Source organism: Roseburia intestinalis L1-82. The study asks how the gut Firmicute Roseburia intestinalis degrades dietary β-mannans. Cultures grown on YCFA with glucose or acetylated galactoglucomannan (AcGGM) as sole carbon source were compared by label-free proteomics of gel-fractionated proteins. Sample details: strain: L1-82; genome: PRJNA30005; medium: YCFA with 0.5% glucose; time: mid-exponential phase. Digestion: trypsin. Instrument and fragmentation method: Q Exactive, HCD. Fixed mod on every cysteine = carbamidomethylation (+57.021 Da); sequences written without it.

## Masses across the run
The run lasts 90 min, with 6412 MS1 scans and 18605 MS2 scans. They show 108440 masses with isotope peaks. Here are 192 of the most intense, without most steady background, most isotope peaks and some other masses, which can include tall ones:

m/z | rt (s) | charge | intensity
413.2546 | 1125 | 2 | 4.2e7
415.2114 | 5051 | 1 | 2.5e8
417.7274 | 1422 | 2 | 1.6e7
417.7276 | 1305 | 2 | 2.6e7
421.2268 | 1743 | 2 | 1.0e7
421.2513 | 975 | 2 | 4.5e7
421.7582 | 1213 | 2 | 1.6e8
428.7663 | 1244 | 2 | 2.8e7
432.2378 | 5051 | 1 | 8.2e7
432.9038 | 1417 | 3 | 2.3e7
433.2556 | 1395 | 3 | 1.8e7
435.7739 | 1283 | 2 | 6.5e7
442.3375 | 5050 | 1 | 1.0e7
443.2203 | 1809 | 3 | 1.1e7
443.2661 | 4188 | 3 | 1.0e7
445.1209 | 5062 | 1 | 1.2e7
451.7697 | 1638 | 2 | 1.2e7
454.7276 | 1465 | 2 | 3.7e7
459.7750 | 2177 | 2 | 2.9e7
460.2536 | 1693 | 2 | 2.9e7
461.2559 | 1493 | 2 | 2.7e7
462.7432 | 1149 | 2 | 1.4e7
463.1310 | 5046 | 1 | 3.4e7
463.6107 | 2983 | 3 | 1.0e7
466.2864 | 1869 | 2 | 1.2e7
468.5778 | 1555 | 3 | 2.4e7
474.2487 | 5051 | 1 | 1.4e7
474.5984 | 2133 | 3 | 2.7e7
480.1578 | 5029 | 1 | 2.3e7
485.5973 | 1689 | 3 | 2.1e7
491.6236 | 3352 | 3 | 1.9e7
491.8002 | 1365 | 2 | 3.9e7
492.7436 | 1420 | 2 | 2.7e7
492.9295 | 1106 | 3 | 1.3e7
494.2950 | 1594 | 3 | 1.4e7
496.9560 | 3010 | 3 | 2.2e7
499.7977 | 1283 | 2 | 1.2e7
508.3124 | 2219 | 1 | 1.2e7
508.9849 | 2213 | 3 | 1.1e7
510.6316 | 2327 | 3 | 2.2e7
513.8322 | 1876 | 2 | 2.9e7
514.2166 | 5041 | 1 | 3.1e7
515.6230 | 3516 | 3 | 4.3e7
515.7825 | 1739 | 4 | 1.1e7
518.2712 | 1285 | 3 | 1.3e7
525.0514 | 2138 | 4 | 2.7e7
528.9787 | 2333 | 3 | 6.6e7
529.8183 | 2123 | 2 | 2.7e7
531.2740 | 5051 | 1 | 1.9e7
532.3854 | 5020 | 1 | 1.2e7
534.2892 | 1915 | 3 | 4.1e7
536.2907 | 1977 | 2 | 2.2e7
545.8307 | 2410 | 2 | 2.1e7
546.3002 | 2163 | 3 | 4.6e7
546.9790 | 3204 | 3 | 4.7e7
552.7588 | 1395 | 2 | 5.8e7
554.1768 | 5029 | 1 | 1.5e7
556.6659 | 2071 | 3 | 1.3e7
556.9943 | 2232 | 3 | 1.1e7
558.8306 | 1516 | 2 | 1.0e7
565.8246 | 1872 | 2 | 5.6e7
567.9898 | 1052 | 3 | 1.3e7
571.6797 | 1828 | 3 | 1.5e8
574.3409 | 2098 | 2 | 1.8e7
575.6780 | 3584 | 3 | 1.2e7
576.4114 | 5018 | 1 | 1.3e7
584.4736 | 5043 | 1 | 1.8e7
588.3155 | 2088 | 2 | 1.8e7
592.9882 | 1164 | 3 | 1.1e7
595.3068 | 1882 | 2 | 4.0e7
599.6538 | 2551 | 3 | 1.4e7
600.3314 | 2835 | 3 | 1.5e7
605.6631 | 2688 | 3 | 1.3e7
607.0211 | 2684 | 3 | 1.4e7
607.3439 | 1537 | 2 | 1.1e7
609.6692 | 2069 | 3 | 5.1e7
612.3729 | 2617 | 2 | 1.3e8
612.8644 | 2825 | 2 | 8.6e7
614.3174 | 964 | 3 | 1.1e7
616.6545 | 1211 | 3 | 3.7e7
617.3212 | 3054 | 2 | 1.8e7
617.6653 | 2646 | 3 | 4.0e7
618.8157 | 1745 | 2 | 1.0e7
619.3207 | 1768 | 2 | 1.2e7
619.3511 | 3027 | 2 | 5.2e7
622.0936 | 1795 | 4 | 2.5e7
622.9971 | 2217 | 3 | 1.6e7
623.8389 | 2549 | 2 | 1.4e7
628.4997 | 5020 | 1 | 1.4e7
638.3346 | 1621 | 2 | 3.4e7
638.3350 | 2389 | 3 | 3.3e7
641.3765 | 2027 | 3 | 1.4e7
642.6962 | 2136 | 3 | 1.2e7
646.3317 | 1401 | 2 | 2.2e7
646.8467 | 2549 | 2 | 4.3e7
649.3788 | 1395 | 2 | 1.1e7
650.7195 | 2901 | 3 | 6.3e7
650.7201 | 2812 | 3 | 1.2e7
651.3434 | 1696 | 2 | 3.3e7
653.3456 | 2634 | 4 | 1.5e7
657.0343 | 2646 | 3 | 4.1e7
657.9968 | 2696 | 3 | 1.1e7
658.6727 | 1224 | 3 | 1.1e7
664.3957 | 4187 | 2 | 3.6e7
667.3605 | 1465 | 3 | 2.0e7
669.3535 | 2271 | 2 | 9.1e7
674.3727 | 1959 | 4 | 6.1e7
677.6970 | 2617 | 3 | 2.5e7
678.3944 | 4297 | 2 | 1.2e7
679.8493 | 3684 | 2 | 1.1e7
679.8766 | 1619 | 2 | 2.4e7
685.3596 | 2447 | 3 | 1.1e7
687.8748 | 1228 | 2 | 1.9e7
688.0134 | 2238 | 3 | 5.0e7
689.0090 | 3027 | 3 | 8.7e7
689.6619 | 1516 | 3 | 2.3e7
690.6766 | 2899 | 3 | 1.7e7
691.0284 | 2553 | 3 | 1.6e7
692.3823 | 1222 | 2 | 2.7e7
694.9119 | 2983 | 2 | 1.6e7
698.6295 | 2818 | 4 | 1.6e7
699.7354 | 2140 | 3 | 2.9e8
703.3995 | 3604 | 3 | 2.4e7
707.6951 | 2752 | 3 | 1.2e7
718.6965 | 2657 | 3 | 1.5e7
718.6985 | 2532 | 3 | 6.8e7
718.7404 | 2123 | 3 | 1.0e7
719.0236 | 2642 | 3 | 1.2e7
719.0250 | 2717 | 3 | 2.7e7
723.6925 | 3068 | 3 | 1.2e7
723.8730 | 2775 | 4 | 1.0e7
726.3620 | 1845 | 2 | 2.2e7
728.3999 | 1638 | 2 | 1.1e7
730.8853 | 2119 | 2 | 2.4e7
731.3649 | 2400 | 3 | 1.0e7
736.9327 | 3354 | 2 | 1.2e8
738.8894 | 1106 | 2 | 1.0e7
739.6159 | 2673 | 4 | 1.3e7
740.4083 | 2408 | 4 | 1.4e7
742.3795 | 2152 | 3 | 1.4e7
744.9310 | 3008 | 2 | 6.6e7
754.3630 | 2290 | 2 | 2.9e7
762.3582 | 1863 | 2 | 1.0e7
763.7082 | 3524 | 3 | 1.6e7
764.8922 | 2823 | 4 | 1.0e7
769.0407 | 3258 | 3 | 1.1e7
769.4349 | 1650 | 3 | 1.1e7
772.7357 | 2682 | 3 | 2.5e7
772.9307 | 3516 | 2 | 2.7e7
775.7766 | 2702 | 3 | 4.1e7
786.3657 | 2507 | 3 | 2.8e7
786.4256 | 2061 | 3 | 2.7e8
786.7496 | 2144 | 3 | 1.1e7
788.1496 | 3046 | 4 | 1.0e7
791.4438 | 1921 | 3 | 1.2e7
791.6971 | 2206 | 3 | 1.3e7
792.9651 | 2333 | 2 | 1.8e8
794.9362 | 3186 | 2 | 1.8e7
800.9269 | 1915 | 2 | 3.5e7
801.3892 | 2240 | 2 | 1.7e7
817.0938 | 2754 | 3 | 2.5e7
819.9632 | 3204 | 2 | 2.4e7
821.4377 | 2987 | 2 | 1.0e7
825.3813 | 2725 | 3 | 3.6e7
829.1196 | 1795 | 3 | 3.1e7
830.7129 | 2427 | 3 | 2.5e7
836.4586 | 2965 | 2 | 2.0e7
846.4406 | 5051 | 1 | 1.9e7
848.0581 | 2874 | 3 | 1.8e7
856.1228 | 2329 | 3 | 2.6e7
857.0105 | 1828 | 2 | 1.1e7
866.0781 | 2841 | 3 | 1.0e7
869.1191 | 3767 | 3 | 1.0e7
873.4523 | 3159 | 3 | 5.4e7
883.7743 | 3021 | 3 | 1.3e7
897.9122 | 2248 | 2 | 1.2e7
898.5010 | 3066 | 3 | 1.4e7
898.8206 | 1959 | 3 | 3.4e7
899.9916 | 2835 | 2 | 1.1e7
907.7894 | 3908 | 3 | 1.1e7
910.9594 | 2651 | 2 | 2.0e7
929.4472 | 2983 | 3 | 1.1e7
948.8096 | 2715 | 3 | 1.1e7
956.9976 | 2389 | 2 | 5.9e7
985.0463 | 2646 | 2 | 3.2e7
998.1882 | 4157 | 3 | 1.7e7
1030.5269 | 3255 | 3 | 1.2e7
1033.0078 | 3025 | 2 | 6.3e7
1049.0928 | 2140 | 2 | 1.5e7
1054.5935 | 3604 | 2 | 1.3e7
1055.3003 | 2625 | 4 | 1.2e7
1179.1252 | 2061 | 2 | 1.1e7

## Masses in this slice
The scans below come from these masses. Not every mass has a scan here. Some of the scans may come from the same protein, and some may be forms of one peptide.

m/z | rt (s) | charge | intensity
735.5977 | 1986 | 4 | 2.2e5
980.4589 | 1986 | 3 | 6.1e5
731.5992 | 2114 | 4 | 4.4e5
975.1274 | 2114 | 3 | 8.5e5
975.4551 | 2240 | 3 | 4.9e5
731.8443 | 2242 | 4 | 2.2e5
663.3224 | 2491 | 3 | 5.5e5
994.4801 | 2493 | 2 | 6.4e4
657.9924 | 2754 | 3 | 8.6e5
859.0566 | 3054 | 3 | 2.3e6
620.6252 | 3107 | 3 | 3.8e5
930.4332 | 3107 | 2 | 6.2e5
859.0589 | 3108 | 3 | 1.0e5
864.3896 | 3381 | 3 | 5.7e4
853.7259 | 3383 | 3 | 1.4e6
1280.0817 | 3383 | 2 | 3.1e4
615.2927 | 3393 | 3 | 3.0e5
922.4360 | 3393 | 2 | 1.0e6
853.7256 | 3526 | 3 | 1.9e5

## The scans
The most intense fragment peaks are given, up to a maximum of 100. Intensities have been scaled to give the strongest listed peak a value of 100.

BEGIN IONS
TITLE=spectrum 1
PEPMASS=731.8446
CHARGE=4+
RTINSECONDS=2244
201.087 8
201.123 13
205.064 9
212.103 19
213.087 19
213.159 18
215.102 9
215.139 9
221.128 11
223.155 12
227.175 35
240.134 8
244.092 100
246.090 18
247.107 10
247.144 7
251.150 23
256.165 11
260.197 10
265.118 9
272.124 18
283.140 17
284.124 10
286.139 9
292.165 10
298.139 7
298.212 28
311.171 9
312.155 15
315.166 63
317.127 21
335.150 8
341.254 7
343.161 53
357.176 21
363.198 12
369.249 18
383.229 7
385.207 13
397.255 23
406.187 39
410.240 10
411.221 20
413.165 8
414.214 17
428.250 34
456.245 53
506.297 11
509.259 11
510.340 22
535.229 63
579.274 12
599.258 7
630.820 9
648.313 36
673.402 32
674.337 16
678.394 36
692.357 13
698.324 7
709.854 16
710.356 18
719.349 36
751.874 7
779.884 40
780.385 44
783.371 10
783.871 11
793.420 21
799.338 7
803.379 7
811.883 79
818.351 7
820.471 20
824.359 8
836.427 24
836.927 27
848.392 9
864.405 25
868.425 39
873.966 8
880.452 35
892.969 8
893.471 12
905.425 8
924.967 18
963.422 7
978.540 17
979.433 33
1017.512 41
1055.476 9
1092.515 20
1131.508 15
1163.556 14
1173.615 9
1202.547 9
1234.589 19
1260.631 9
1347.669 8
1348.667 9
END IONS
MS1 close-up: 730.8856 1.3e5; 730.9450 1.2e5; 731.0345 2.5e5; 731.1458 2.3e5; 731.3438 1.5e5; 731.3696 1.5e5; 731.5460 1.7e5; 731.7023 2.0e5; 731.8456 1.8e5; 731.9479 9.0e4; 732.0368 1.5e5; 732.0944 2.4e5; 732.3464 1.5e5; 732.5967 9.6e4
Proposed sequence: MNAAGATVVN[Deamidated]GEGVIAHEAPDAEALEACR (90%)
From: Flavodoxin (ROSINTL182_08617, C7GFB2)
Ion assignments: 246.090 [b2+]; 317.127 [b3+]; 335.150 [y2+]; 406.187 [y3+]; 535.229 [y4+]; 599.258 [b7-H2O+]; 648.313 [y5+]; 698.324 [b8-H2O+]; 719.349 [y6+]; 848.392 [y7+]; 1055.476 [y20++]; 1131.508 [y10+]; 1202.547 [y11+]

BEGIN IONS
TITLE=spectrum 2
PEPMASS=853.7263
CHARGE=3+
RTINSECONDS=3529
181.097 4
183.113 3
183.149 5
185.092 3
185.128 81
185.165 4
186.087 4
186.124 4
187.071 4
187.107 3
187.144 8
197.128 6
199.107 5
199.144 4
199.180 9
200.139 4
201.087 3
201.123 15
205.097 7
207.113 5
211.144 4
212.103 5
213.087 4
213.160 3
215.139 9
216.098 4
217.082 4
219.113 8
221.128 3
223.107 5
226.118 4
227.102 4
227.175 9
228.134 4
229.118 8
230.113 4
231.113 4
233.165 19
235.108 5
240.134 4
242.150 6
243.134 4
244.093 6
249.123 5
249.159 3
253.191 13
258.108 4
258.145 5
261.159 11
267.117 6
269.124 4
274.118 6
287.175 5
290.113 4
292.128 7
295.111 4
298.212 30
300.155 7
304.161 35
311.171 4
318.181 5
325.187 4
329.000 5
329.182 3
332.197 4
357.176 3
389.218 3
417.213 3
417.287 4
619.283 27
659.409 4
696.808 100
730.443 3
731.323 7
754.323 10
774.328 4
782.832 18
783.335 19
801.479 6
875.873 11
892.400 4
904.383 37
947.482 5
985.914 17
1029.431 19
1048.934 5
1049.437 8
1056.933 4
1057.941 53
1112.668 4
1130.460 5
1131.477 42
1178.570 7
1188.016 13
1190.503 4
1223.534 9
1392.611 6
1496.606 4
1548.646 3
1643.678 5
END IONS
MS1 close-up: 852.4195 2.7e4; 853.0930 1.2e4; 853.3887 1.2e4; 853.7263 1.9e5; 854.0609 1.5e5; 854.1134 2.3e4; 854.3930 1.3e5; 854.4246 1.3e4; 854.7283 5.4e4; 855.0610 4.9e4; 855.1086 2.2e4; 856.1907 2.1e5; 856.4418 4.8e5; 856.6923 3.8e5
Proposed sequence: IALFGSYGWGDGQWMRDWEER (99%)
From: Flavodoxin (ROSINTL182_08617, C7GFB2)
Ion assignments: 185.128 [b2+]; 186.087 [int(GQ)]; 205.097 [int(FG)]; 233.165 [int(LF-CO)]; 261.159 [int(LF)]; 274.118 [int(FGS-H2O)]; 292.128 [int(FGS)]; 298.212 [b3+]; 304.161 [y2+]; 318.181 [int(LFG)]; 332.197 [int(ALF)]; 389.218 [int(ALFG)]; 619.283 [y4+]; 696.808 [y10++]; 754.323 [y11++]; 782.832 [y12++]; 783.335 [y12++ 13C]; 875.873 [y13++]; 904.383 [y14++]; 985.914 [y15++]; 1029.431 [y16++]; 1048.934 [y17-H2O++]; 1049.437 [y17-NH3++]; 1057.941 [y17++]; 1131.477 [y18++]; 1188.016 [y19++]; 1190.503 [y8-NH3+]; 1223.534 [y20++]; 1392.611 [y10+]

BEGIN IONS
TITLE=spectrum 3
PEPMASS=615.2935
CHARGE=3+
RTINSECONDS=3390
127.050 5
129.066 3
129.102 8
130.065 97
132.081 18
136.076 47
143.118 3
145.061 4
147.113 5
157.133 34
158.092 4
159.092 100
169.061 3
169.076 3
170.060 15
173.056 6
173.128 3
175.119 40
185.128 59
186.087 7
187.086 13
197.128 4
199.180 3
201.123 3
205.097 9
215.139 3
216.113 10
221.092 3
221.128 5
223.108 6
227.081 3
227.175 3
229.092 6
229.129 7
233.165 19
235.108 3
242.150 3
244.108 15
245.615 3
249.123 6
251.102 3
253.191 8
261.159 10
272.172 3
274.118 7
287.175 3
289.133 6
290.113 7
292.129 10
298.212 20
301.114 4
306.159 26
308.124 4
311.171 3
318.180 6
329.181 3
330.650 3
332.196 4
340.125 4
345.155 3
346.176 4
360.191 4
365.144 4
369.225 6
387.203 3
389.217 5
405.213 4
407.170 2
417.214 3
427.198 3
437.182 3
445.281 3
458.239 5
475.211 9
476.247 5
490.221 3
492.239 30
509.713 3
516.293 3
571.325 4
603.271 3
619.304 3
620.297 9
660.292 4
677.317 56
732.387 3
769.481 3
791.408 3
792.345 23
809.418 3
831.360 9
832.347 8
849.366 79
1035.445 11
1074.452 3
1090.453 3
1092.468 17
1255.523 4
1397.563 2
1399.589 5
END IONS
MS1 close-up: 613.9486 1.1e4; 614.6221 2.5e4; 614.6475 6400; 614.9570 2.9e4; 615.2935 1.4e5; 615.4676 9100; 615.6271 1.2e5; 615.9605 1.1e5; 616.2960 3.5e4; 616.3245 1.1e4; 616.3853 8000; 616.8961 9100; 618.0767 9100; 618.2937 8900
Against scan 2, this peptide measures about 715.30 Da lighter. Shared peaks include that scan's b2+ and b3+. Shifted by that mass: scan 2's y10+ to 677.317 (y5+ here).
Proposed sequence: IALFGSYGWGDGQWMR (99%)
From: Flavodoxin (ROSINTL182_08617, C7GFB2)
Ion assignments: 127.050 [int(GS-H2O)]; 136.076 [immonium Y]; 145.061 [int(GS)]; 157.133 [a2+]; 158.092 [y1-NH3+]; 159.092 [immonium W]; 173.056 [int(GD)]; 175.119 [y1+]; 185.128 [b2+]; 186.087 [int(GQ)]; 205.097 [int(FG)]; 216.113 [int(GW-CO)]; 221.092 [int(YG)]; 223.108 [int(SY-CO)]; 233.165 [int(LF-CO)]; 244.108 [int(GW)]; 251.102 [int(SY)]; 261.159 [int(LF)]; 274.118 [int(FGS-H2O)]; 289.133 [y2-NH3+]; 290.113 [int(GSY-H2O)]; 292.129 [int(FGS)]; 298.212 [b3+]; 301.114 [int(DGQ)]; 306.159 [y2+]; 308.124 [int(GSY)]; 318.180 [int(LFG)]; 330.650 [y5-NH3++]; 332.196 [int(ALF)]; 365.144 [int(GSYG)]; 389.217 [int(ALFG)]; 405.213 [int(LFGS)]; 407.170 [int(YGW)]; 445.281 [b4+]; 475.211 [y3-NH3+]; 492.239 [y3+]; 509.713 [y8-NH3++]; 571.325 [b6-H2O+]; 603.271 [y4-NH3+]; 620.297 [y4+]; 660.292 [y5-NH3+]; 677.317 [y5+]; 791.408 [b8-H2O+]; 792.345 [y6+]; 809.418 [b8+]; 831.360 [y7-H2O+]; 832.347 [y7-NH3+]; 849.366 [y7+]; 1035.445 [y8+]; 1074.452 [y9-H2O+]; 1092.468 [y9+]; 1255.523 [y10+]; 1399.589 [y12+]

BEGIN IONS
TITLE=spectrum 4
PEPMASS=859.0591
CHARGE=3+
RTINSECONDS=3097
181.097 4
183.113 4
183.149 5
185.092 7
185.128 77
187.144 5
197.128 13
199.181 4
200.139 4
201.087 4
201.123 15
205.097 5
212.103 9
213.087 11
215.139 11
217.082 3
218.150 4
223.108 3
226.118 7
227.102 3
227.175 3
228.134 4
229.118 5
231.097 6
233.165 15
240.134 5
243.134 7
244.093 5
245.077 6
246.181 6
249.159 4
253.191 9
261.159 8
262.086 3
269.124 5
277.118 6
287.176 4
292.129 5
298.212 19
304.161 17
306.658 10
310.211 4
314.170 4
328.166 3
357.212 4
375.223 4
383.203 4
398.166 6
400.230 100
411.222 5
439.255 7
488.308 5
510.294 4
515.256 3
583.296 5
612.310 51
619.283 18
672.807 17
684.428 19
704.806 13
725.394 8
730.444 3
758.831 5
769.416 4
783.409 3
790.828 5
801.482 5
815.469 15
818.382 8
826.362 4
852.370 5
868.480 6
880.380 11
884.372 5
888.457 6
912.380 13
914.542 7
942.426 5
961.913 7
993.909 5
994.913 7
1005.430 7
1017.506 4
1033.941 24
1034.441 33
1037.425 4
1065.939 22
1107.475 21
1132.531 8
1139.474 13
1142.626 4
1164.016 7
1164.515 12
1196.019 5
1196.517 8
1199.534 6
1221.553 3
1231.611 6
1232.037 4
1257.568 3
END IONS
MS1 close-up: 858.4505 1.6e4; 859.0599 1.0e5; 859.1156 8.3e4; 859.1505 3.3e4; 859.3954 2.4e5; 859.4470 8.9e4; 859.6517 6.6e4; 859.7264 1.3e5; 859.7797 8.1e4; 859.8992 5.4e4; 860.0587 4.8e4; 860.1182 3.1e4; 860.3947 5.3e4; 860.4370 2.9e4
Relative to scan 2, this peptide measures about 16.00 Da heavier. The peaks in common include that scan's b2+, b3+, y2+ and y4+. Moved by the same mass, divided by the ion's charge: scan 2's y10++ to 704.806, y12++ to 790.828, y14++ to 912.380, y15++ to 993.909, y16++ to 1037.425.
Proposed sequence: IALFGSYGWGDGQWM[Oxidation]RDWEER (99%)
From: Flavodoxin (ROSINTL182_08617, C7GFB2)
Ion assignments: 185.128 [b2+]; 292.129 [int(FGS)]; 298.212 [b3+]; 304.161 [y2+]; 619.283 [y4+]; 672.807 [y10-CH4SO++]; 704.806 [y10++]; 758.831 [y12-CH4SO++]; 790.828 [y12++]; 880.380 [y14-CH4SO++]; 912.380 [y14++]; 961.913 [y15-CH4SO++]; 993.909 [y15++]; 1005.430 [y16-CH4SO++]; 1033.941 [y17-CH4SO++]; 1034.441 [y17-CH4SO++ 13C]; 1037.425 [y16++]; 1065.939 [y17++]; 1107.475 [y18-CH4SO++]; 1139.474 [y18++]; 1164.016 [y19-CH4SO++]; 1164.515 [y19-CH4SO++ 13C]; 1196.019 [y19++]; 1196.517 [y19++ 13C]

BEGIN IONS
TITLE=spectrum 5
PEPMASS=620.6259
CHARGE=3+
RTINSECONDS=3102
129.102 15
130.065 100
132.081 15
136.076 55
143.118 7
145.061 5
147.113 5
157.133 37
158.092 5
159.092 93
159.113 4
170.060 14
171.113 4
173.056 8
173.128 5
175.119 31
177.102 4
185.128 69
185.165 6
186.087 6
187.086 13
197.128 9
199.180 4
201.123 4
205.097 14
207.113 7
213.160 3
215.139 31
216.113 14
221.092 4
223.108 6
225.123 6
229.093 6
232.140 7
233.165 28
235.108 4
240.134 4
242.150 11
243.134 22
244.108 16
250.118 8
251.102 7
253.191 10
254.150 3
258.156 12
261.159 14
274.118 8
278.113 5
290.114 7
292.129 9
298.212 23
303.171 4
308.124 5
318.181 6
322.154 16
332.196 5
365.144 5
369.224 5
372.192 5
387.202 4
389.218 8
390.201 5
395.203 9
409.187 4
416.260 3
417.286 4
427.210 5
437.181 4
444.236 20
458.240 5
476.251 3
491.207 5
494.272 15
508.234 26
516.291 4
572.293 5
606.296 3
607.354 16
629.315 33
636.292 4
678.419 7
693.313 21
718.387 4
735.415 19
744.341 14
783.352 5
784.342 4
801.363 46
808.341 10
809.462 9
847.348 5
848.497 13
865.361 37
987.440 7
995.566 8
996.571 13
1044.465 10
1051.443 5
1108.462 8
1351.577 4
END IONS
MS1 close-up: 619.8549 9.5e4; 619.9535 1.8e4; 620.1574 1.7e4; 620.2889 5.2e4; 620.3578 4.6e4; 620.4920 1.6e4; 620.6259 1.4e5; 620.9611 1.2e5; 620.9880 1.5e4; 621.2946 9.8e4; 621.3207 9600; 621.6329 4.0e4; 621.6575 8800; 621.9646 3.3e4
Compared with scan 3, this peptide measures about 16.00 Da heavier. The peaks in common include scan 3's b2+, b3+ and y1+. Shifted by that mass: scan 3's y2+ to 322.154, y3+ to 508.234, y4+ to 636.292, y5+ to 693.313, y6+ to 808.341.
Proposed sequence: IALFGSYGWGDGQWM[Oxidation]R (99%)
From: Flavodoxin (ROSINTL182_08617, C7GFB2)
Ion assignments: 136.076 [immonium Y]; 157.133 [a2+]; 158.092 [y1-NH3+]; 159.092 [immonium W]; 175.119 [y1+]; 185.128 [b2+]; 258.156 [y2-CH4SO+]; 274.118 [int(FGS-H2O)]; 290.114 [int(GSY-H2O)]; 292.129 [int(FGS)]; 298.212 [b3+]; 308.124 [int(GSY)]; 318.181 [int(LFG)]; 322.154 [y2+]; 332.196 [int(ALF)]; 365.144 [int(GSYG)]; 389.218 [int(ALFG)]; 444.236 [y3-CH4SO+]; 491.207 [y3-NH3+]; 508.234 [y3+]; 572.293 [y4-CH4SO+]; 629.315 [y5-CH4SO+]; 636.292 [y4+]; 693.313 [y5+]; 744.341 [y6-CH4SO+]; 801.363 [y7-CH4SO+]; 808.341 [y6+]; 847.348 [y7-H2O+]; 865.361 [y7+]; 987.440 [y8-CH4SO+]; 1044.465 [y9-CH4SO+]; 1051.443 [y8+]; 1108.462 [y9+]; 1351.577 [y12-CH4SO+]
Likely interfering peptide: ELFLQIVYGR [z=2] - 232.140 [y2+]; 243.134 [b2+]; 390.201 [b3+]; 395.203 [y3+]; 494.272 [y4+]; 607.354 [y5+]; 735.415 [y6+]; 848.497 [y7+]; 995.566 [y8+]

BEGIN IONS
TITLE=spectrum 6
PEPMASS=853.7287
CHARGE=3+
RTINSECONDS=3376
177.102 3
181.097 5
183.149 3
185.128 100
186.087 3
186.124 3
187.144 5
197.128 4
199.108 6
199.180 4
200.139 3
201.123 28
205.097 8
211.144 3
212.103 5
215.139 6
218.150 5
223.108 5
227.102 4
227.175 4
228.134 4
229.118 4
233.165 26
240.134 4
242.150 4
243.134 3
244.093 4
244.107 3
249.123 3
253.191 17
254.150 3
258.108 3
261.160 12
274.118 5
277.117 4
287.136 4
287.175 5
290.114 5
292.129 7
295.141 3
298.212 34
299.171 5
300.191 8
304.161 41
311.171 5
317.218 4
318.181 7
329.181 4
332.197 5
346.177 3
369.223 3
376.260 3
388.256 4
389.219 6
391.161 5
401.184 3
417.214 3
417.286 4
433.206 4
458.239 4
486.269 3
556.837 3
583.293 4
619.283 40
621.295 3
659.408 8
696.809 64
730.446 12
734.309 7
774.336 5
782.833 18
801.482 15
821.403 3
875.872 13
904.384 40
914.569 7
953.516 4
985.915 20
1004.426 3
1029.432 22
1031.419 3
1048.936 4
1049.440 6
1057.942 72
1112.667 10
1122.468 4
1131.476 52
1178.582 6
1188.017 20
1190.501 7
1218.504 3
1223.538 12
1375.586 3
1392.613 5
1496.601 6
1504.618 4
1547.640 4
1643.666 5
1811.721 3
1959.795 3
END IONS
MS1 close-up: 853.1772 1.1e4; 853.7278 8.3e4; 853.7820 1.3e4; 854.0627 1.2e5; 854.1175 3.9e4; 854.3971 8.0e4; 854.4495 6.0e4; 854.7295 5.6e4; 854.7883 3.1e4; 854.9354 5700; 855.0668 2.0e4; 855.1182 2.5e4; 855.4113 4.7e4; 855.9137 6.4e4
Same precursor as scan 2, but 3 min earlier. The peaks in common include scan 2's y13++, y14++, y15++, y16++, y17++, y18++, y19++ and y20++.
Proposed sequence: IALFGSYGWGDGQWMRDWEER (99%)
From: Flavodoxin (ROSINTL182_08617, C7GFB2)
Ion assignments: 177.102 [int(FG-CO)]; 185.128 [b2+]; 186.087 [int(GQ)]; 205.097 [int(FG)]; 233.165 [int(LF-CO)]; 244.107 [int(GW)]; 261.160 [int(LF)]; 274.118 [int(FGS-H2O)]; 287.136 [y2-NH3+]; 292.129 [int(FGS)]; 298.212 [b3+]; 304.161 [y2+]; 318.181 [int(LFG)]; 332.197 [int(ALF)]; 389.219 [int(ALFG)]; 433.206 [y3+]; 619.283 [y4+]; 696.809 [y10++]; 734.309 [y5+]; 782.833 [y12++]; 875.872 [y13++]; 904.384 [y14++]; 985.915 [y15++]; 1004.426 [y7-NH3+]; 1029.432 [y16++]; 1048.936 [y17-H2O++]; 1049.440 [y17-H2O++ 13C]; 1057.942 [y17++]; 1122.468 [y18-H2O++]; 1131.476 [y18++]; 1188.017 [y19++]; 1190.501 [y8-NH3+]; 1223.538 [y20++]; 1375.586 [y10-NH3+]; 1392.613 [y10+]; 1547.640 [y12-NH3+]

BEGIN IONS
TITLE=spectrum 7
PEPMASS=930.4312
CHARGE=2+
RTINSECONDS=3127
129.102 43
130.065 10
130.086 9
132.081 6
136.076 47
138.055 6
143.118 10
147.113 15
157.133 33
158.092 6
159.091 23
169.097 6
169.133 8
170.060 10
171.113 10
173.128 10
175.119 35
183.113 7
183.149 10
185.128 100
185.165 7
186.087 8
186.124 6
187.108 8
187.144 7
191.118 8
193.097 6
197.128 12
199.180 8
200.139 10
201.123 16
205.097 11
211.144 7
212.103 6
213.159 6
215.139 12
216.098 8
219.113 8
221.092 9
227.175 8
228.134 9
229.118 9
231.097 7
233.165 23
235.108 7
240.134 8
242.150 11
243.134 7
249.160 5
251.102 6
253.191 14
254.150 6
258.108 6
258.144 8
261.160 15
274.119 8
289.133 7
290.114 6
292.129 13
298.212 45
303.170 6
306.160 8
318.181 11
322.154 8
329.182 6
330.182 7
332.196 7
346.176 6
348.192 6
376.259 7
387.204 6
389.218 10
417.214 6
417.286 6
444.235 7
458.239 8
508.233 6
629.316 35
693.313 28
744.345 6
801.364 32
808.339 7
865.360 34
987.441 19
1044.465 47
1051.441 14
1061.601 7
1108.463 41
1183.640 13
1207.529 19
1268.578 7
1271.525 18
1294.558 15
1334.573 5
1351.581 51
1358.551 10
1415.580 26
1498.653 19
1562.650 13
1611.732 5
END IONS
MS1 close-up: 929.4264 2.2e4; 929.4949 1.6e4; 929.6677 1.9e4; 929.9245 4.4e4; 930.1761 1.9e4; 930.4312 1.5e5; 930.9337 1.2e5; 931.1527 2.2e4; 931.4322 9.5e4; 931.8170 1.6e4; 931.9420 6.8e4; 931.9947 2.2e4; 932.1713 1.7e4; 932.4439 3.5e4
Same neutral mass as scan 5, in a different charge state and at about the same time. Recurring here: that scan's y1+, y2+, y3+, y5+, y6+, y7+, y8+ and y9+.
Proposed sequence: IALFGSYGWGDGQWM[Oxidation]R (98%)
From: Flavodoxin (ROSINTL182_08617, C7GFB2)
Ion assignments: 136.076 [immonium Y]; 157.133 [a2+]; 158.092 [y1-NH3+]; 159.091 [immonium W]; 175.119 [y1+]; 185.128 [b2+]; 274.119 [int(FGS-H2O)]; 292.129 [int(FGS)]; 298.212 [b3+]; 318.181 [int(LFG)]; 322.154 [y2+]; 332.196 [int(ALF)]; 389.218 [int(ALFG)]; 444.235 [y3-CH4SO+]; 508.233 [y3+]; 629.316 [y5-CH4SO+]; 693.313 [y5+]; 744.345 [y6-CH4SO+]; 801.364 [y7-CH4SO+]; 808.339 [y6+]; 865.360 [y7+]; 987.441 [y8-CH4SO+]; 1044.465 [y9-CH4SO+]; 1051.441 [y8+]; 1108.463 [y9+]; 1207.529 [y10-CH4SO+]; 1271.525 [y10+]; 1294.558 [y11-CH4SO+]; 1351.581 [y12-CH4SO+]; 1358.551 [y11+]; 1415.580 [y12+]; 1498.653 [y13-CH4SO+]; 1562.650 [y13+]; 1611.732 [y14-CH4SO+]

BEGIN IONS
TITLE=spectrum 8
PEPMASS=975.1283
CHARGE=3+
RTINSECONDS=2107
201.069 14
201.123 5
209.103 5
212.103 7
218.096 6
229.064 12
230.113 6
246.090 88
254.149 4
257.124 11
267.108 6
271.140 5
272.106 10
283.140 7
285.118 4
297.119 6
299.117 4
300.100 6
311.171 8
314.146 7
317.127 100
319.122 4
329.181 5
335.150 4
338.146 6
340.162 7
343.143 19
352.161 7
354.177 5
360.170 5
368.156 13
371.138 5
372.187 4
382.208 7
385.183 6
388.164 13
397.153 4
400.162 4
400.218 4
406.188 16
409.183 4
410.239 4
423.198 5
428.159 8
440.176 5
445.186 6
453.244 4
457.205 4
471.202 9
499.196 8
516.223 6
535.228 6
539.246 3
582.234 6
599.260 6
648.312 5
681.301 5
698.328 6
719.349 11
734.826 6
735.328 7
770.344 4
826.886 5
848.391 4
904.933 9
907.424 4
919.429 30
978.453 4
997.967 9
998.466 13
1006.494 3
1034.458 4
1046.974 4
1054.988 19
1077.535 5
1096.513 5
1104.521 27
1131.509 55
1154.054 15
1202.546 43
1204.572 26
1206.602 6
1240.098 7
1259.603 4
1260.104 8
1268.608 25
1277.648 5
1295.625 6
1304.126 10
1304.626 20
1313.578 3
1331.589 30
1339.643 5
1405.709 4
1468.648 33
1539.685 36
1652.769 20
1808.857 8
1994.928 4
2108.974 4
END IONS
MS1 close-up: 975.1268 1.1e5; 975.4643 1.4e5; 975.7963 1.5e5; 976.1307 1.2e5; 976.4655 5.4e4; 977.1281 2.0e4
Against scan 1, the neutral mass is about 0.99 Da lighter. Shared peaks include scan 1's y2+, y3+, y4+, y5+, y6+, y7+, y10+ and y11+. Moved by the same mass, divided by the ion's charge: that scan's y20++ to 1054.988.
Proposed sequence: MNAAGATVVNGEGVIAHEAPDAEALEACR (99%)
From: Flavodoxin (ROSINTL182_08617, C7GFB2)
Ion assignments: 201.123 [int(TV)]; 209.103 [int(AH)]; 212.103 [int(GAT-H2O)]; 218.096 [a2+]; 229.064 [b2-NH3+]; 230.113 [int(GAT)]; 246.090 [b2+]; 257.124 [int(NAA)]; 267.108 [int(HE)]; 271.140 [int(VNG)]; 299.117 [b3-H2O+]; 300.100 [b3-NH3+]; 314.146 [int(NAAG)]; 317.127 [b3+]; 329.181 [int(GATV)]; 335.150 [y2+]; 338.146 [int(AHE)]; 360.170 [a4+]; 371.138 [b4-NH3+]; 388.164 [b4+]; 406.188 [y3+]; 409.183 [int(AHEA)]; 428.159 [b5-NH3+]; 445.186 [b5+]; 499.196 [b6-NH3+]; 516.223 [b6+]; 535.228 [y4+]; 599.260 [b7-H2O+]; 648.312 [y5+]; 698.328 [b8-H2O+]; 719.349 [y6+]; 734.826 [y13++]; 735.328 [y13++ 13C]; 770.344 [y14++]; 826.886 [y15++]; 848.391 [y7+]; 904.933 [y17++]; 919.429 [y8+]; 997.967 [y19++]; 998.466 [y19++ 13C]; 1034.458 [y9+]; 1054.988 [y20++]; 1104.521 [y21++]; 1131.509 [y10+]; 1154.054 [y22++]; 1202.546 [y11+]; 1204.572 [y23++]; 1240.098 [y24++]; 1259.603 [b26++]; 1260.104 [y25-NH3++]; 1268.608 [y25++]; 1304.126 [y26++]; 1304.626 [y26++ 13C]; 1313.578 [y12-H2O+]; 1331.589 [y12+]; 1339.643 [y27++]; 1468.648 [y13+]; 1539.685 [y14+]; 1652.769 [y15+]; 1808.857 [y17+]; 1994.928 [y19+]; 2108.974 [y20+]

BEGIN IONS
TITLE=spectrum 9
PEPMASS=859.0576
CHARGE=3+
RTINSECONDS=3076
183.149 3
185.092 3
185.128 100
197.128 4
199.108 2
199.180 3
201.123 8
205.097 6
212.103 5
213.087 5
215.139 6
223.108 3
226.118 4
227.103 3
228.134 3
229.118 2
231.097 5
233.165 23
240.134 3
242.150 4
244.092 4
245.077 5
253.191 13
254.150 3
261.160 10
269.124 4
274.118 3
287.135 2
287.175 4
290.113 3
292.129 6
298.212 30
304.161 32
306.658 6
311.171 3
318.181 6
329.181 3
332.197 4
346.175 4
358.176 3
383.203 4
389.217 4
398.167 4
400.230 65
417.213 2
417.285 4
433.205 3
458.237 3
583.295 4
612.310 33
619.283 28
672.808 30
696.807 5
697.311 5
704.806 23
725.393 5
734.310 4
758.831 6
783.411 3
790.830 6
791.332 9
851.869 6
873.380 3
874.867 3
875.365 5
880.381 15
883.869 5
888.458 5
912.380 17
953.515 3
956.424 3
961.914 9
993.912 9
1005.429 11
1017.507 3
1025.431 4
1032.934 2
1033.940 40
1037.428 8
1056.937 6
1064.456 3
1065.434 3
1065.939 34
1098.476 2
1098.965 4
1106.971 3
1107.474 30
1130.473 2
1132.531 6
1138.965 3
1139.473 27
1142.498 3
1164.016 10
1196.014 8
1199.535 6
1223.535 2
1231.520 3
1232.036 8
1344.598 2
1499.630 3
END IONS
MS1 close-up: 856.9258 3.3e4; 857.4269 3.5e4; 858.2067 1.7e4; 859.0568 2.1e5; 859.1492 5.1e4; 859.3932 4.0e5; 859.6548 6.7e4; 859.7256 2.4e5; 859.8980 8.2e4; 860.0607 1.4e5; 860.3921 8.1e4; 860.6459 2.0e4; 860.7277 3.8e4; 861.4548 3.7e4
Same precursor as scan 4 and at about the same time. The peaks in common include that scan's y4+, y10++, y12++, y14++, y15++, y17++, y18++ and y19++.
Proposed sequence: IALFGSYGWGDGQWM[Oxidation]RDWEER (95%)
From: Flavodoxin (ROSINTL182_08617, C7GFB2)
Ion assignments: 185.128 [b2+]; 274.118 [int(FGS-H2O)]; 287.135 [y2-NH3+]; 292.129 [int(FGS)]; 298.212 [b3+]; 304.161 [y2+]; 318.181 [int(LFG)]; 332.197 [int(ALF)]; 389.217 [int(ALFG)]; 433.205 [y3+]; 619.283 [y4+]; 672.808 [y10-CH4SO++]; 704.806 [y10++]; 734.310 [y5+]; 758.831 [y12-CH4SO++]; 790.830 [y12++]; 791.332 [y12++ 13C]; 851.869 [y13-CH4SO++]; 873.380 [y6-NH3+]; 874.867 [y13-H2O++]; 875.365 [y13-NH3++]; 880.381 [y14-CH4SO++]; 883.869 [y13++]; 912.380 [y14++]; 961.914 [y15-CH4SO++]; 993.912 [y15++]; 1033.940 [y17-CH4SO++]; 1056.937 [y17-H2O++]; 1065.939 [y17++]; 1107.474 [y18-CH4SO++]; 1130.473 [y18-H2O++]; 1139.473 [y18++]; 1164.016 [y19-CH4SO++]; 1196.014 [y19++]; 1223.535 [y8+]; 1344.598 [y10-CH4SO+]

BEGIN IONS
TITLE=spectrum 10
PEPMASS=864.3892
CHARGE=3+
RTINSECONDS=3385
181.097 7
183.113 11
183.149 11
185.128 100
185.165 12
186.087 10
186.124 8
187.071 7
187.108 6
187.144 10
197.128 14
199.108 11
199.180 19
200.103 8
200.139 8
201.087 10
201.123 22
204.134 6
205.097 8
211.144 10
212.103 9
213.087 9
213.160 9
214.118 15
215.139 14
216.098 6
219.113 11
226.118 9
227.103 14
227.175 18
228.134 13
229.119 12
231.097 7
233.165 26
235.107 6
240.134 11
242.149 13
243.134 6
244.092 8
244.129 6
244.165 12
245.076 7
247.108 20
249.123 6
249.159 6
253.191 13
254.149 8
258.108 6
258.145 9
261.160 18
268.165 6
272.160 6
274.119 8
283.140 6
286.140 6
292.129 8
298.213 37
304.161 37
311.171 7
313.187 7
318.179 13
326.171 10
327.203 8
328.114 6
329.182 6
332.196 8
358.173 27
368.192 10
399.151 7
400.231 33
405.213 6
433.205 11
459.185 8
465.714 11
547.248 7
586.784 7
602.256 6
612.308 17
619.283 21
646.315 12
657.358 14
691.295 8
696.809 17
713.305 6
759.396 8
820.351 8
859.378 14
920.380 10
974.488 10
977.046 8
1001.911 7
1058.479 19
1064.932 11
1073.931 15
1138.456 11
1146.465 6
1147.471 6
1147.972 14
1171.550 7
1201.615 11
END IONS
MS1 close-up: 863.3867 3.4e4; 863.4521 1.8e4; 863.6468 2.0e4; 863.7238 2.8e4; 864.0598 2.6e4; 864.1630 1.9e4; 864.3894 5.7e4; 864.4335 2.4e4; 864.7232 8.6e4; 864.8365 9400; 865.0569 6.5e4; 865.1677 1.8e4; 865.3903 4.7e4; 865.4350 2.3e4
Proposed sequence: IALFGSYGW[Dioxidation]GDGQWMRDWEER (35%)
From: Flavodoxin (ROSINTL182_08617, C7GFB2), if the peptide is right
Ion assignments: 185.128 [b2+]; 274.119 [int(FGS-H2O)]; 292.129 [int(FGS)]; 298.213 [b3+]; 304.161 [y2+]; 318.179 [int(LFG)]; 332.196 [int(ALF)]; 405.213 [int(LFGS)]; 433.205 [y3+]; 602.256 [y4-NH3+]; 619.283 [y4+]; 696.809 [y10++]; 920.380 [y14++]; 1001.911 [y15++]; 1064.932 [y17-H2O++]; 1073.931 [y17++]; 1138.456 [y18-H2O++]; 1147.471 [y18++]; 1147.972 [y18++ 13C]

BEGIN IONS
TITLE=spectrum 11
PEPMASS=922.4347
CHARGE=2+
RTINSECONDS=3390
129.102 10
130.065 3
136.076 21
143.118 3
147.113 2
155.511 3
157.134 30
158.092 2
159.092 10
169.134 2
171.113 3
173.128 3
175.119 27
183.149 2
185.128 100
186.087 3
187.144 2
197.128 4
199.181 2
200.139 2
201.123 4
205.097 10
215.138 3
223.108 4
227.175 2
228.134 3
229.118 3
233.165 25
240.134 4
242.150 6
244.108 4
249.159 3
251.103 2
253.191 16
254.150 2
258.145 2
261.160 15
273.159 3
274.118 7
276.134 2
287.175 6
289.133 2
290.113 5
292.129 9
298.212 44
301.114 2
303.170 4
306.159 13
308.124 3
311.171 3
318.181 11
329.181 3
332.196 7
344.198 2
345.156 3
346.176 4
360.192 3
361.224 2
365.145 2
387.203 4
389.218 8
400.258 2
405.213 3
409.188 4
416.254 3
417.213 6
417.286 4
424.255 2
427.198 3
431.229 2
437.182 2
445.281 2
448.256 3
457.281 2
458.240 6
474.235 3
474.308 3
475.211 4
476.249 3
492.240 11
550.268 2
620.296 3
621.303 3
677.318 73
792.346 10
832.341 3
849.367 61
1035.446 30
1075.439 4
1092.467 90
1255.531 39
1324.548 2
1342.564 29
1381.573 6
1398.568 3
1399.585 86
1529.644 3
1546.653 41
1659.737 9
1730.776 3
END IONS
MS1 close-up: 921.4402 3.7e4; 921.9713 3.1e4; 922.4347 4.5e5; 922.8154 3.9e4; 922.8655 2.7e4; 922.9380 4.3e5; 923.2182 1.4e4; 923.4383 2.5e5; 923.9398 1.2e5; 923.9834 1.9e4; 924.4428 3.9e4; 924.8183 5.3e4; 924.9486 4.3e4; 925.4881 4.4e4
The same neutral mass as scan 3, in a different charge state and at about the same time. Recurring here: scan 3's y4+, y5+, y6+, y7+, y8+, y9+, y10+ and y12+.
Proposed sequence: IALFGSYGWGDGQWMR (99%)
From: Flavodoxin (ROSINTL182_08617, C7GFB2)
Ion assignments: 136.076 [immonium Y]; 157.134 [a2+]; 158.092 [y1-NH3+]; 159.092 [immonium W]; 175.119 [y1+]; 185.128 [b2+]; 186.087 [int(GQ)]; 205.097 [int(FG)]; 223.108 [int(SY-CO)]; 233.165 [int(LF-CO)]; 244.108 [int(GW)]; 251.103 [int(SY)]; 261.160 [int(LF)]; 274.118 [int(FGS-H2O)]; 289.133 [y2-NH3+]; 290.113 [int(GSY-H2O)]; 292.129 [int(FGS)]; 298.212 [b3+]; 301.114 [int(DGQ)]; 306.159 [y2+]; 308.124 [int(GSY)]; 318.181 [int(LFG)]; 332.196 [int(ALF)]; 365.145 [int(GSYG)]; 389.218 [int(ALFG)]; 405.213 [int(LFGS)]; 417.286 [a4+]; 445.281 [b4+]; 475.211 [y3-NH3+]; 492.240 [y3+]; 620.296 [y4+]; 677.318 [y5+]; 792.346 [y6+]; 832.341 [y7-NH3+]; 849.367 [y7+]; 1035.446 [y8+]; 1075.439 [y9-NH3+]; 1092.467 [y9+]; 1255.531 [y10+]; 1324.548 [y11-H2O+]; 1342.564 [y11+]; 1381.573 [y12-H2O+]; 1399.585 [y12+]; 1546.653 [y13+]; 1659.737 [y14+]; 1730.776 [y15+]

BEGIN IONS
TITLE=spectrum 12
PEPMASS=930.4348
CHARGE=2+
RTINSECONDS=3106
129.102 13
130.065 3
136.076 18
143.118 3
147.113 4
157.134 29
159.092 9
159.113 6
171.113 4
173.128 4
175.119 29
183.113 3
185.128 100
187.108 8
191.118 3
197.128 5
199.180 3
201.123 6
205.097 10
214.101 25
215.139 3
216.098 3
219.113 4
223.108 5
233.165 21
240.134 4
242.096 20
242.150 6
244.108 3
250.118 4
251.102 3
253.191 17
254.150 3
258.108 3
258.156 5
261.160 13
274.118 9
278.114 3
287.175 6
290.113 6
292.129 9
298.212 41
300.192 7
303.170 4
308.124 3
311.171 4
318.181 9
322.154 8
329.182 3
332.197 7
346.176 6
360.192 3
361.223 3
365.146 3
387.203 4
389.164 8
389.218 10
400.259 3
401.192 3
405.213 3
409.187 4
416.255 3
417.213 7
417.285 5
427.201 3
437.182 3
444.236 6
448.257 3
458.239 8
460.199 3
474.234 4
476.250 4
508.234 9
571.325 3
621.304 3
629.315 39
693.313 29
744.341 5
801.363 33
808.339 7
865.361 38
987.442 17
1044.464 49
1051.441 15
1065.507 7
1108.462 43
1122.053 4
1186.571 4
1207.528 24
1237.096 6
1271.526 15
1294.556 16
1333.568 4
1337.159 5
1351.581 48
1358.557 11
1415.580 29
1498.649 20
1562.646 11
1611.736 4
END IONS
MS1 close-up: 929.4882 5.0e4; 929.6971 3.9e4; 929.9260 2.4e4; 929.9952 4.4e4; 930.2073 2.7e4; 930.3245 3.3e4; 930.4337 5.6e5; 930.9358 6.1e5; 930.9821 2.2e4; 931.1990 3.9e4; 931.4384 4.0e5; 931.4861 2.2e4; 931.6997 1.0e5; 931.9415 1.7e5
The same neutral mass as scan 5, in a different charge state and at about the same time. Recurring here: that scan's y1+, y2+, y3+, y5+, y6+, y7+, y8+ and y9+.
Proposed sequence: IALFGSYGWGDGQWM[Oxidation]R (99%)
From: Flavodoxin (ROSINTL182_08617, C7GFB2)
Ion assignments: 136.076 [immonium Y]; 157.134 [a2+]; 159.092 [immonium W]; 175.119 [y1+]; 185.128 [b2+]; 258.156 [y2-CH4SO+]; 274.118 [int(FGS-H2O)]; 290.113 [int(GSY-H2O)]; 292.129 [int(FGS)]; 298.212 [b3+]; 308.124 [int(GSY)]; 318.181 [int(LFG)]; 322.154 [y2+]; 332.197 [int(ALF)]; 365.146 [int(GSYG)]; 389.218 [int(ALFG)]; 405.213 [int(LFGS)]; 444.236 [y3-CH4SO+]; 508.234 [y3+]; 571.325 [b6-H2O+]; 629.315 [y5-CH4SO+]; 693.313 [y5+]; 744.341 [y6-CH4SO+]; 801.363 [y7-CH4SO+]; 808.339 [y6+]; 865.361 [y7+]; 987.442 [y8-CH4SO+]; 1044.464 [y9-CH4SO+]; 1051.441 [y8+]; 1108.462 [y9+]; 1207.528 [y10-CH4SO+]; 1271.526 [y10+]; 1294.556 [y11-CH4SO+]; 1351.581 [y12-CH4SO+]; 1358.557 [y11+]; 1415.580 [y12+]; 1498.649 [y13-CH4SO+]; 1562.646 [y13+]; 1611.736 [y14-CH4SO+]

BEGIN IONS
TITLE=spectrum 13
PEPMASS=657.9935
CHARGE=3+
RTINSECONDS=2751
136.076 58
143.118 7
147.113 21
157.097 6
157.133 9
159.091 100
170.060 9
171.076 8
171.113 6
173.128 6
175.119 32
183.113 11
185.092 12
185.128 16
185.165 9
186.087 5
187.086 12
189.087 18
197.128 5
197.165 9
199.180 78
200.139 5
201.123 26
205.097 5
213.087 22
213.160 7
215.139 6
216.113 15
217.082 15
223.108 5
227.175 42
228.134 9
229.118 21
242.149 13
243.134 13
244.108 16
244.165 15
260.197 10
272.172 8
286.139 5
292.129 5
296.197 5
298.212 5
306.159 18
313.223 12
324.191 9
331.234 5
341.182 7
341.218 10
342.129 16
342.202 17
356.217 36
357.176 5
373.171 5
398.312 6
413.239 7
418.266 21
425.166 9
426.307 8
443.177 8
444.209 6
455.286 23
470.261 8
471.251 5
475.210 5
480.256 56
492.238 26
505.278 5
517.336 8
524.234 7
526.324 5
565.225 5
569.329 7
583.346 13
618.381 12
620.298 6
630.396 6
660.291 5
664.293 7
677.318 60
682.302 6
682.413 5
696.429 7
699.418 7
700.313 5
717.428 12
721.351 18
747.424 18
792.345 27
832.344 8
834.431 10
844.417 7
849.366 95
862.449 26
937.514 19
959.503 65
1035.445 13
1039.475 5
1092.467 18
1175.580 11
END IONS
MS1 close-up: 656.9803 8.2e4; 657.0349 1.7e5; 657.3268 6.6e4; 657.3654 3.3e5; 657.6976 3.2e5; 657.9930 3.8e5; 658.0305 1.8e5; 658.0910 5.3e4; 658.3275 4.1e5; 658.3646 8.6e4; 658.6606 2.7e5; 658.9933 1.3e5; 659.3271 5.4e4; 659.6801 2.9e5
Against scan 3, this peptide measures about 128.10 Da heavier. Recurring here: scan 3's y2+, y3+, y4+, y5+, y6+, y7+, y8+ and y9+. Shifted by that mass: scan 3's b2+ to 313.223 (b3+ here), b3+ to 426.307 (b4+ here), b8+ to 937.514 (b9+ here).
Proposed sequence: KIALFGSYGWGDGQWMR (98%)
From: Flavodoxin (ROSINTL182_08617, C7GFB2)
Ion assignments: 136.076 [immonium Y]; 159.091 [immonium W]; 175.119 [y1+]; 292.129 [int(FGS)]; 296.197 [b3-NH3+]; 298.212 [int(IAL)]; 306.159 [y2+]; 313.223 [b3+]; 398.312 [a4+]; 426.307 [b4+]; 475.210 [y3-NH3+]; 492.238 [y3+]; 620.298 [y4+]; 630.396 [b6+]; 660.291 [y5-NH3+]; 677.318 [y5+]; 699.418 [b7-H2O+]; 717.428 [b7+]; 792.345 [y6+]; 832.344 [y7-NH3+]; 849.366 [y7+]; 937.514 [b9+]; 1035.445 [y8+]; 1092.467 [y9+]
Likely interfering peptide: LIEVIAGVNTPDETVSAIK [z=3] - 147.113 [y1+]; 227.175 [b2+]; 260.197 [y2+]; 331.234 [y3+]; 356.217 [b3+]; 418.266 [y4+]; 455.286 [b4+]; 517.336 [y5+]; 618.381 [y6+]; 696.429 [b7+]; 747.424 [y7+]; 862.449 [y8+]; 959.503 [y9+]

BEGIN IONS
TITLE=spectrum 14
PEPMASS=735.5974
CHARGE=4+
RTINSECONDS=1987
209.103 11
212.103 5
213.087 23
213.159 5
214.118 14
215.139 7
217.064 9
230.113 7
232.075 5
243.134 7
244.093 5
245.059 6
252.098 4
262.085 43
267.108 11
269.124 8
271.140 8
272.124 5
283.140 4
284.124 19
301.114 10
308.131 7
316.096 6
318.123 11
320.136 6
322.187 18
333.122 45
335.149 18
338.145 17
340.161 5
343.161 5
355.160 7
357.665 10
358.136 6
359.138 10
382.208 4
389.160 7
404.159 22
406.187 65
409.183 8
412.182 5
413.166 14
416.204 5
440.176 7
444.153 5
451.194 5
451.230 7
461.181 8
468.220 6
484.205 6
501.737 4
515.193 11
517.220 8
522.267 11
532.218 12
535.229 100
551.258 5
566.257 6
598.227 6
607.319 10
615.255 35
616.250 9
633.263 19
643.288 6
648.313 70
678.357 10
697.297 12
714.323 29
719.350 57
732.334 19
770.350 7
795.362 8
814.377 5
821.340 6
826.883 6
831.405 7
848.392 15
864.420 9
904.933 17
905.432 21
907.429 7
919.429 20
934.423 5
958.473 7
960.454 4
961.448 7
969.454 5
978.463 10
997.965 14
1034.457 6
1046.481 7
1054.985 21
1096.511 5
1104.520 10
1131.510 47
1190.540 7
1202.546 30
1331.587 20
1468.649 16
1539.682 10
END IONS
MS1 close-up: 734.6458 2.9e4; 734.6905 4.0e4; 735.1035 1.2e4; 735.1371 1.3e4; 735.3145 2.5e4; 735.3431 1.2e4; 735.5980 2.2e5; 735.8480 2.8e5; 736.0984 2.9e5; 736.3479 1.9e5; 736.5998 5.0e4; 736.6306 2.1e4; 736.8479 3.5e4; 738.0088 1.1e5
Compared with scan 8, the neutral mass is about 16.00 Da heavier. Recurring here: scan 8's y12+, y13+, y14+, y14++, y15++, y19++, y20++ and y21++. Shifted by that mass: scan 8's b2+ to 262.085, b3+ to 333.122, b4+ to 404.159, b5+ to 461.181, b6+ to 532.218.
Proposed sequence: M[Oxidation]NAAGATVVNGEGVIAHEAPDAEALEACR (99%)
From: Flavodoxin (ROSINTL182_08617, C7GFB2)
Ion assignments: 209.103 [int(AH)]; 212.103 [int(GAT-H2O)]; 213.087 [int(PD)]; 213.159 [int(VI)]; 214.118 [int(VN)]; 215.139 [int(LE-CO)]; 230.113 [int(GAT)]; 232.075 [int(AC)]; 243.134 [int(LE)]; 244.093 [int(GEG)]; 245.059 [b2-NH3+]; 262.085 [b2+]; 267.108 [int(HE)]; 269.124 [b3-CH4SO+]; 271.140 [int(VNG)]; 272.124 [int(AEA)]; 284.124 [int(APD)]; 301.114 [int(NGE)]; 316.096 [b3-NH3+]; 318.123 [y2-NH3+]; 320.136 [int(AHE-H2O)]; 322.187 [int(IAH)]; 333.122 [b3+]; 335.149 [y2+]; 338.145 [int(AHE)]; 340.161 [b4-CH4SO+]; 343.161 [int(GEGV)]; 355.160 [int(APDA)]; 358.136 [int(NGEG)]; 389.160 [y3-NH3+]; 404.159 [b4+]; 406.187 [y3+]; 409.183 [int(AHEA)]; 413.166 [int(EAPD)]; 444.153 [b5-NH3+]; 451.230 [int(IAHE)]; 461.181 [b5+]; 468.220 [b6-CH4SO+]; 484.205 [int(PDAEA)]; 515.193 [b6-NH3+]; 517.220 [y4-H2O+]; 532.218 [b6+]; 535.229 [y4+]; 566.257 [y10++]; 615.255 [b7-H2O+]; 633.263 [b7+]; 648.313 [y5+]; 714.323 [b8-H2O+]; 719.350 [y6+]; 732.334 [b8+]; 770.350 [y14++]; 814.377 [b9-NH3+]; 826.883 [y15++]; 831.405 [b9+]; 848.392 [y7+]; 904.933 [b19++]; 905.432 [b19++ 13C]; 919.429 [y8+]; 960.454 [y18-H2O++]; 969.454 [y18++]; 997.965 [y19++]; 1034.457 [y9+]; 1046.481 [b22++]; 1054.985 [y20++]; 1104.520 [y21++]; 1131.510 [b12+]; 1202.546 [y11+]; 1331.587 [y12+]; 1468.649 [y13+]; 1539.682 [y14+]

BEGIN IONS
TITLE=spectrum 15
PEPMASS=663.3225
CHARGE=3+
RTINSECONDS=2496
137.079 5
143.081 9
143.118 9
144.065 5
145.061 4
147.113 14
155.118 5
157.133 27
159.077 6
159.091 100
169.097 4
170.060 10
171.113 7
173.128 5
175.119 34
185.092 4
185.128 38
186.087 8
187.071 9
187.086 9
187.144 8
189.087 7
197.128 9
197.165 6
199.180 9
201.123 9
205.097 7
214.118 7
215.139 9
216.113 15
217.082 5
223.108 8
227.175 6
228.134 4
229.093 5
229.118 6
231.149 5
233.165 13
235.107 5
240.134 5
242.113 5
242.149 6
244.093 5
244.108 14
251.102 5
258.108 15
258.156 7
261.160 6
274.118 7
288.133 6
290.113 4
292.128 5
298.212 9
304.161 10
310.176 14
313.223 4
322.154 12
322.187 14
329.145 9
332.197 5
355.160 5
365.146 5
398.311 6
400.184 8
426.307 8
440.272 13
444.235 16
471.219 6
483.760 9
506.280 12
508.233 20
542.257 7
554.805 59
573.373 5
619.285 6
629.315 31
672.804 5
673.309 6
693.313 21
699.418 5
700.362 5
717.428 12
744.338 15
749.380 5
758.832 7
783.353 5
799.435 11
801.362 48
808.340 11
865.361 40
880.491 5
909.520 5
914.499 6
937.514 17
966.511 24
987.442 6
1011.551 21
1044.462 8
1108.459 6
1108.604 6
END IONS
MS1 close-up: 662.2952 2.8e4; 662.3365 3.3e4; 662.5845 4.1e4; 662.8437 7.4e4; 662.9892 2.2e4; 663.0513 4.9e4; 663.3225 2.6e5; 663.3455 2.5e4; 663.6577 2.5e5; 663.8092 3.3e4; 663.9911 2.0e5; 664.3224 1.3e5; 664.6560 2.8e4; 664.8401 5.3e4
Relative to scan 13, this peptide measures about 15.99 Da heavier. The peaks in common include that scan's b3+, b4+, b7+, b9+ and y1+. Shifted by that mass: that scan's y2+ to 322.154, y3+ to 508.233, y5+ to 693.313, y6+ to 808.340, y7+ to 865.361.
Proposed sequence: KIALFGSYGWGDGQWM[Oxidation]R (99%)
From: Flavodoxin (ROSINTL182_08617, C7GFB2)
Ion assignments: 159.091 [immonium W]; 175.119 [y1+]; 258.156 [y2-CH4SO+]; 274.118 [int(FGS-H2O)]; 292.128 [int(FGS)]; 298.212 [int(IAL)]; 313.223 [b3+]; 322.154 [y2+]; 332.197 [int(ALF)]; 365.146 [int(GSYG)]; 398.311 [a4+]; 426.307 [b4+]; 444.235 [y3-CH4SO+]; 508.233 [y3+]; 573.373 [b5+]; 629.315 [y5-CH4SO+]; 693.313 [y5+]; 699.418 [b7-H2O+]; 717.428 [b7+]; 744.338 [y6-CH4SO+]; 801.362 [y7-CH4SO+]; 808.340 [y6+]; 865.361 [y7+]; 880.491 [b8+]; 909.520 [a9+]; 937.514 [b9+]; 987.442 [y8-CH4SO+]; 1044.462 [y9-CH4SO+]; 1108.459 [y9+]

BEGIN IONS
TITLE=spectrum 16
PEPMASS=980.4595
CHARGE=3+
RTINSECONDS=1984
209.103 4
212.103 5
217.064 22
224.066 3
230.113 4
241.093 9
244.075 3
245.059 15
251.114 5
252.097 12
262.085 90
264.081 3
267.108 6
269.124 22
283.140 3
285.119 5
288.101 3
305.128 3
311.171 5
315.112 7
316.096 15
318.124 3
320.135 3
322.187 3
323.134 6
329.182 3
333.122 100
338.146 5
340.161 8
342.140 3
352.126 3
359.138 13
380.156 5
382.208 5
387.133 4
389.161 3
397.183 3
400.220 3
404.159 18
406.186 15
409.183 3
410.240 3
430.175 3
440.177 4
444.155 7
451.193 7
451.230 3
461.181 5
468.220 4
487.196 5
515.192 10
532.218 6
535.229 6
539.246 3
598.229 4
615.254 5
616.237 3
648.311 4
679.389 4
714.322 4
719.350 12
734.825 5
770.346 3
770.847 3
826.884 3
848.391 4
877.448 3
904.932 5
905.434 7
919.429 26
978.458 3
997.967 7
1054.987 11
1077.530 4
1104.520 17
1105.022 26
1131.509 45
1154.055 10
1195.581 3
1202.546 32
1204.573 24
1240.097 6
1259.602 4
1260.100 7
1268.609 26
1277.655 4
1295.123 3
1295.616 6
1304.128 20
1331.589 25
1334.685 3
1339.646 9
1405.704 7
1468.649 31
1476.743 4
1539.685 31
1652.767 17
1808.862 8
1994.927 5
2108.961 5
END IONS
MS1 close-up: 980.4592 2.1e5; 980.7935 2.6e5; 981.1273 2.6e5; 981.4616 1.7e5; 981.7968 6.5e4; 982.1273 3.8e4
Same neutral mass as scan 14, at another charge and at about the same time. The peaks in common include that scan's y12+, y13+, y14+, y14++, y15++, y19++, y20++ and y21++.
Proposed sequence: M[Oxidation]NAAGATVVNGEGVIAHEAPDAEALEACR (95%)
From: Flavodoxin (ROSINTL182_08617, C7GFB2)
Ion assignments: 209.103 [int(AH)]; 212.103 [int(GAT-H2O)]; 230.113 [int(GAT)]; 244.075 [b2-H2O+]; 245.059 [b2-NH3+]; 262.085 [b2+]; 267.108 [int(HE)]; 269.124 [b3-CH4SO+]; 305.128 [a3+]; 315.112 [b3-H2O+]; 316.096 [b3-NH3+]; 318.124 [y2-NH3+]; 320.135 [int(AHE-H2O)]; 322.187 [int(IAH)]; 329.182 [int(GATV)]; 333.122 [b3+]; 338.146 [int(AHE)]; 340.161 [b4-CH4SO+]; 387.133 [b4-NH3+]; 389.161 [y3-NH3+]; 397.183 [b5-CH4SO+]; 404.159 [b4+]; 406.186 [y3+]; 409.183 [int(AHEA)]; 444.155 [b5-NH3+]; 451.230 [int(IAHE)]; 461.181 [b5+]; 468.220 [b6-CH4SO+]; 515.192 [b6-NH3+]; 532.218 [b6+]; 535.229 [y4+]; 615.254 [b7-H2O+]; 616.237 [b7-NH3+]; 648.311 [y5+]; 714.322 [b8-H2O+]; 719.350 [y6+]; 734.825 [y13++]; 770.346 [y14++]; 770.847 [y14++ 13C]; 826.884 [y15++]; 848.391 [y7+]; 904.932 [b19++]; 905.434 [b19++ 13C]; 919.429 [y8+]; 997.967 [y19++]; 1054.987 [y20++]; 1104.520 [y21++]; 1105.022 [y21++ 13C]; 1131.509 [b12+]; 1154.055 [y22++]; 1195.581 [y23-H2O++]; 1202.546 [y11+]; 1204.573 [y23++]; 1240.097 [y24++]; 1259.602 [y25-H2O++]; 1260.100 [y25-NH3++]; 1268.609 [y25++]; 1295.123 [y26-H2O++]; 1295.616 [y26-NH3++]; 1304.128 [y26++]; 1331.589 [y12+]; 1339.646 [y27++]; 1468.649 [y13+]; 1539.685 [y14+]; 1652.767 [y15+]; 1808.862 [b19+]; 1994.927 [y19+]; 2108.961 [y20+]

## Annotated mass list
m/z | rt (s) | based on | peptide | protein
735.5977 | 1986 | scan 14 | M[Oxidation]NAAGATVVNGEGVIAHEAPDAEALEACR | Flavodoxin (C7GFB2)
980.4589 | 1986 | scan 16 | M[Oxidation]NAAGATVVNGEGVIAHEAPDAEALEACR | Flavodoxin (C7GFB2)
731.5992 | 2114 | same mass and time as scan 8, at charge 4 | MNAAGATVVNGEGVIAHEAPDAEALEACR | Flavodoxin (C7GFB2)
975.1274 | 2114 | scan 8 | MNAAGATVVNGEGVIAHEAPDAEALEACR | Flavodoxin (C7GFB2)
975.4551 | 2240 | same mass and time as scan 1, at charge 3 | MNAAGATVVN[Deamidated]GEGVIAHEAPDAEALEACR | Flavodoxin (C7GFB2)
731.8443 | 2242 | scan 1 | MNAAGATVVN[Deamidated]GEGVIAHEAPDAEALEACR | Flavodoxin (C7GFB2)
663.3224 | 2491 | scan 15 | KIALFGSYGWGDGQWM[Oxidation]R | Flavodoxin (C7GFB2)
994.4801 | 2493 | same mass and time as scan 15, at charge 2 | KIALFGSYGWGDGQWM[Oxidation]R | Flavodoxin (C7GFB2)
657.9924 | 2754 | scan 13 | KIALFGSYGWGDGQWMR | Flavodoxin (C7GFB2)
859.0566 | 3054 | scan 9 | IALFGSYGWGDGQWM[Oxidation]RDWEER | Flavodoxin (C7GFB2)
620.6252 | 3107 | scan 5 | IALFGSYGWGDGQWM[Oxidation]R | Flavodoxin (C7GFB2)
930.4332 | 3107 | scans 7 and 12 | IALFGSYGWGDGQWM[Oxidation]R | Flavodoxin (C7GFB2)
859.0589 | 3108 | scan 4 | IALFGSYGWGDGQWM[Oxidation]RDWEER | Flavodoxin (C7GFB2)
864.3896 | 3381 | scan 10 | IALFGSYGW[Dioxidation]GDGQWMRDWEER (only a guess) | Flavodoxin (C7GFB2), if the peptide is right
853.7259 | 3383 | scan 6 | IALFGSYGWGDGQWMRDWEER | Flavodoxin (C7GFB2)
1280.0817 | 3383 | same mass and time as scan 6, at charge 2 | IALFGSYGWGDGQWMRDWEER | Flavodoxin (C7GFB2)
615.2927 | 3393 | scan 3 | IALFGSYGWGDGQWMR | Flavodoxin (C7GFB2)
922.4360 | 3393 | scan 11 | IALFGSYGWGDGQWMR | Flavodoxin (C7GFB2)
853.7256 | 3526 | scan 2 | IALFGSYGWGDGQWMRDWEER | Flavodoxin (C7GFB2)

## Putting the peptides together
- Scans 1, 2, 3, 4, 5, 6, 7, 8, 9, 11, 12, 13, 14, 15 and 16: 4 peptides of Flavodoxin (ROSINTL182_08617, C7GFB2). These scans cover residues 95-145 of its 152 residues. Scan 10 may belong here too.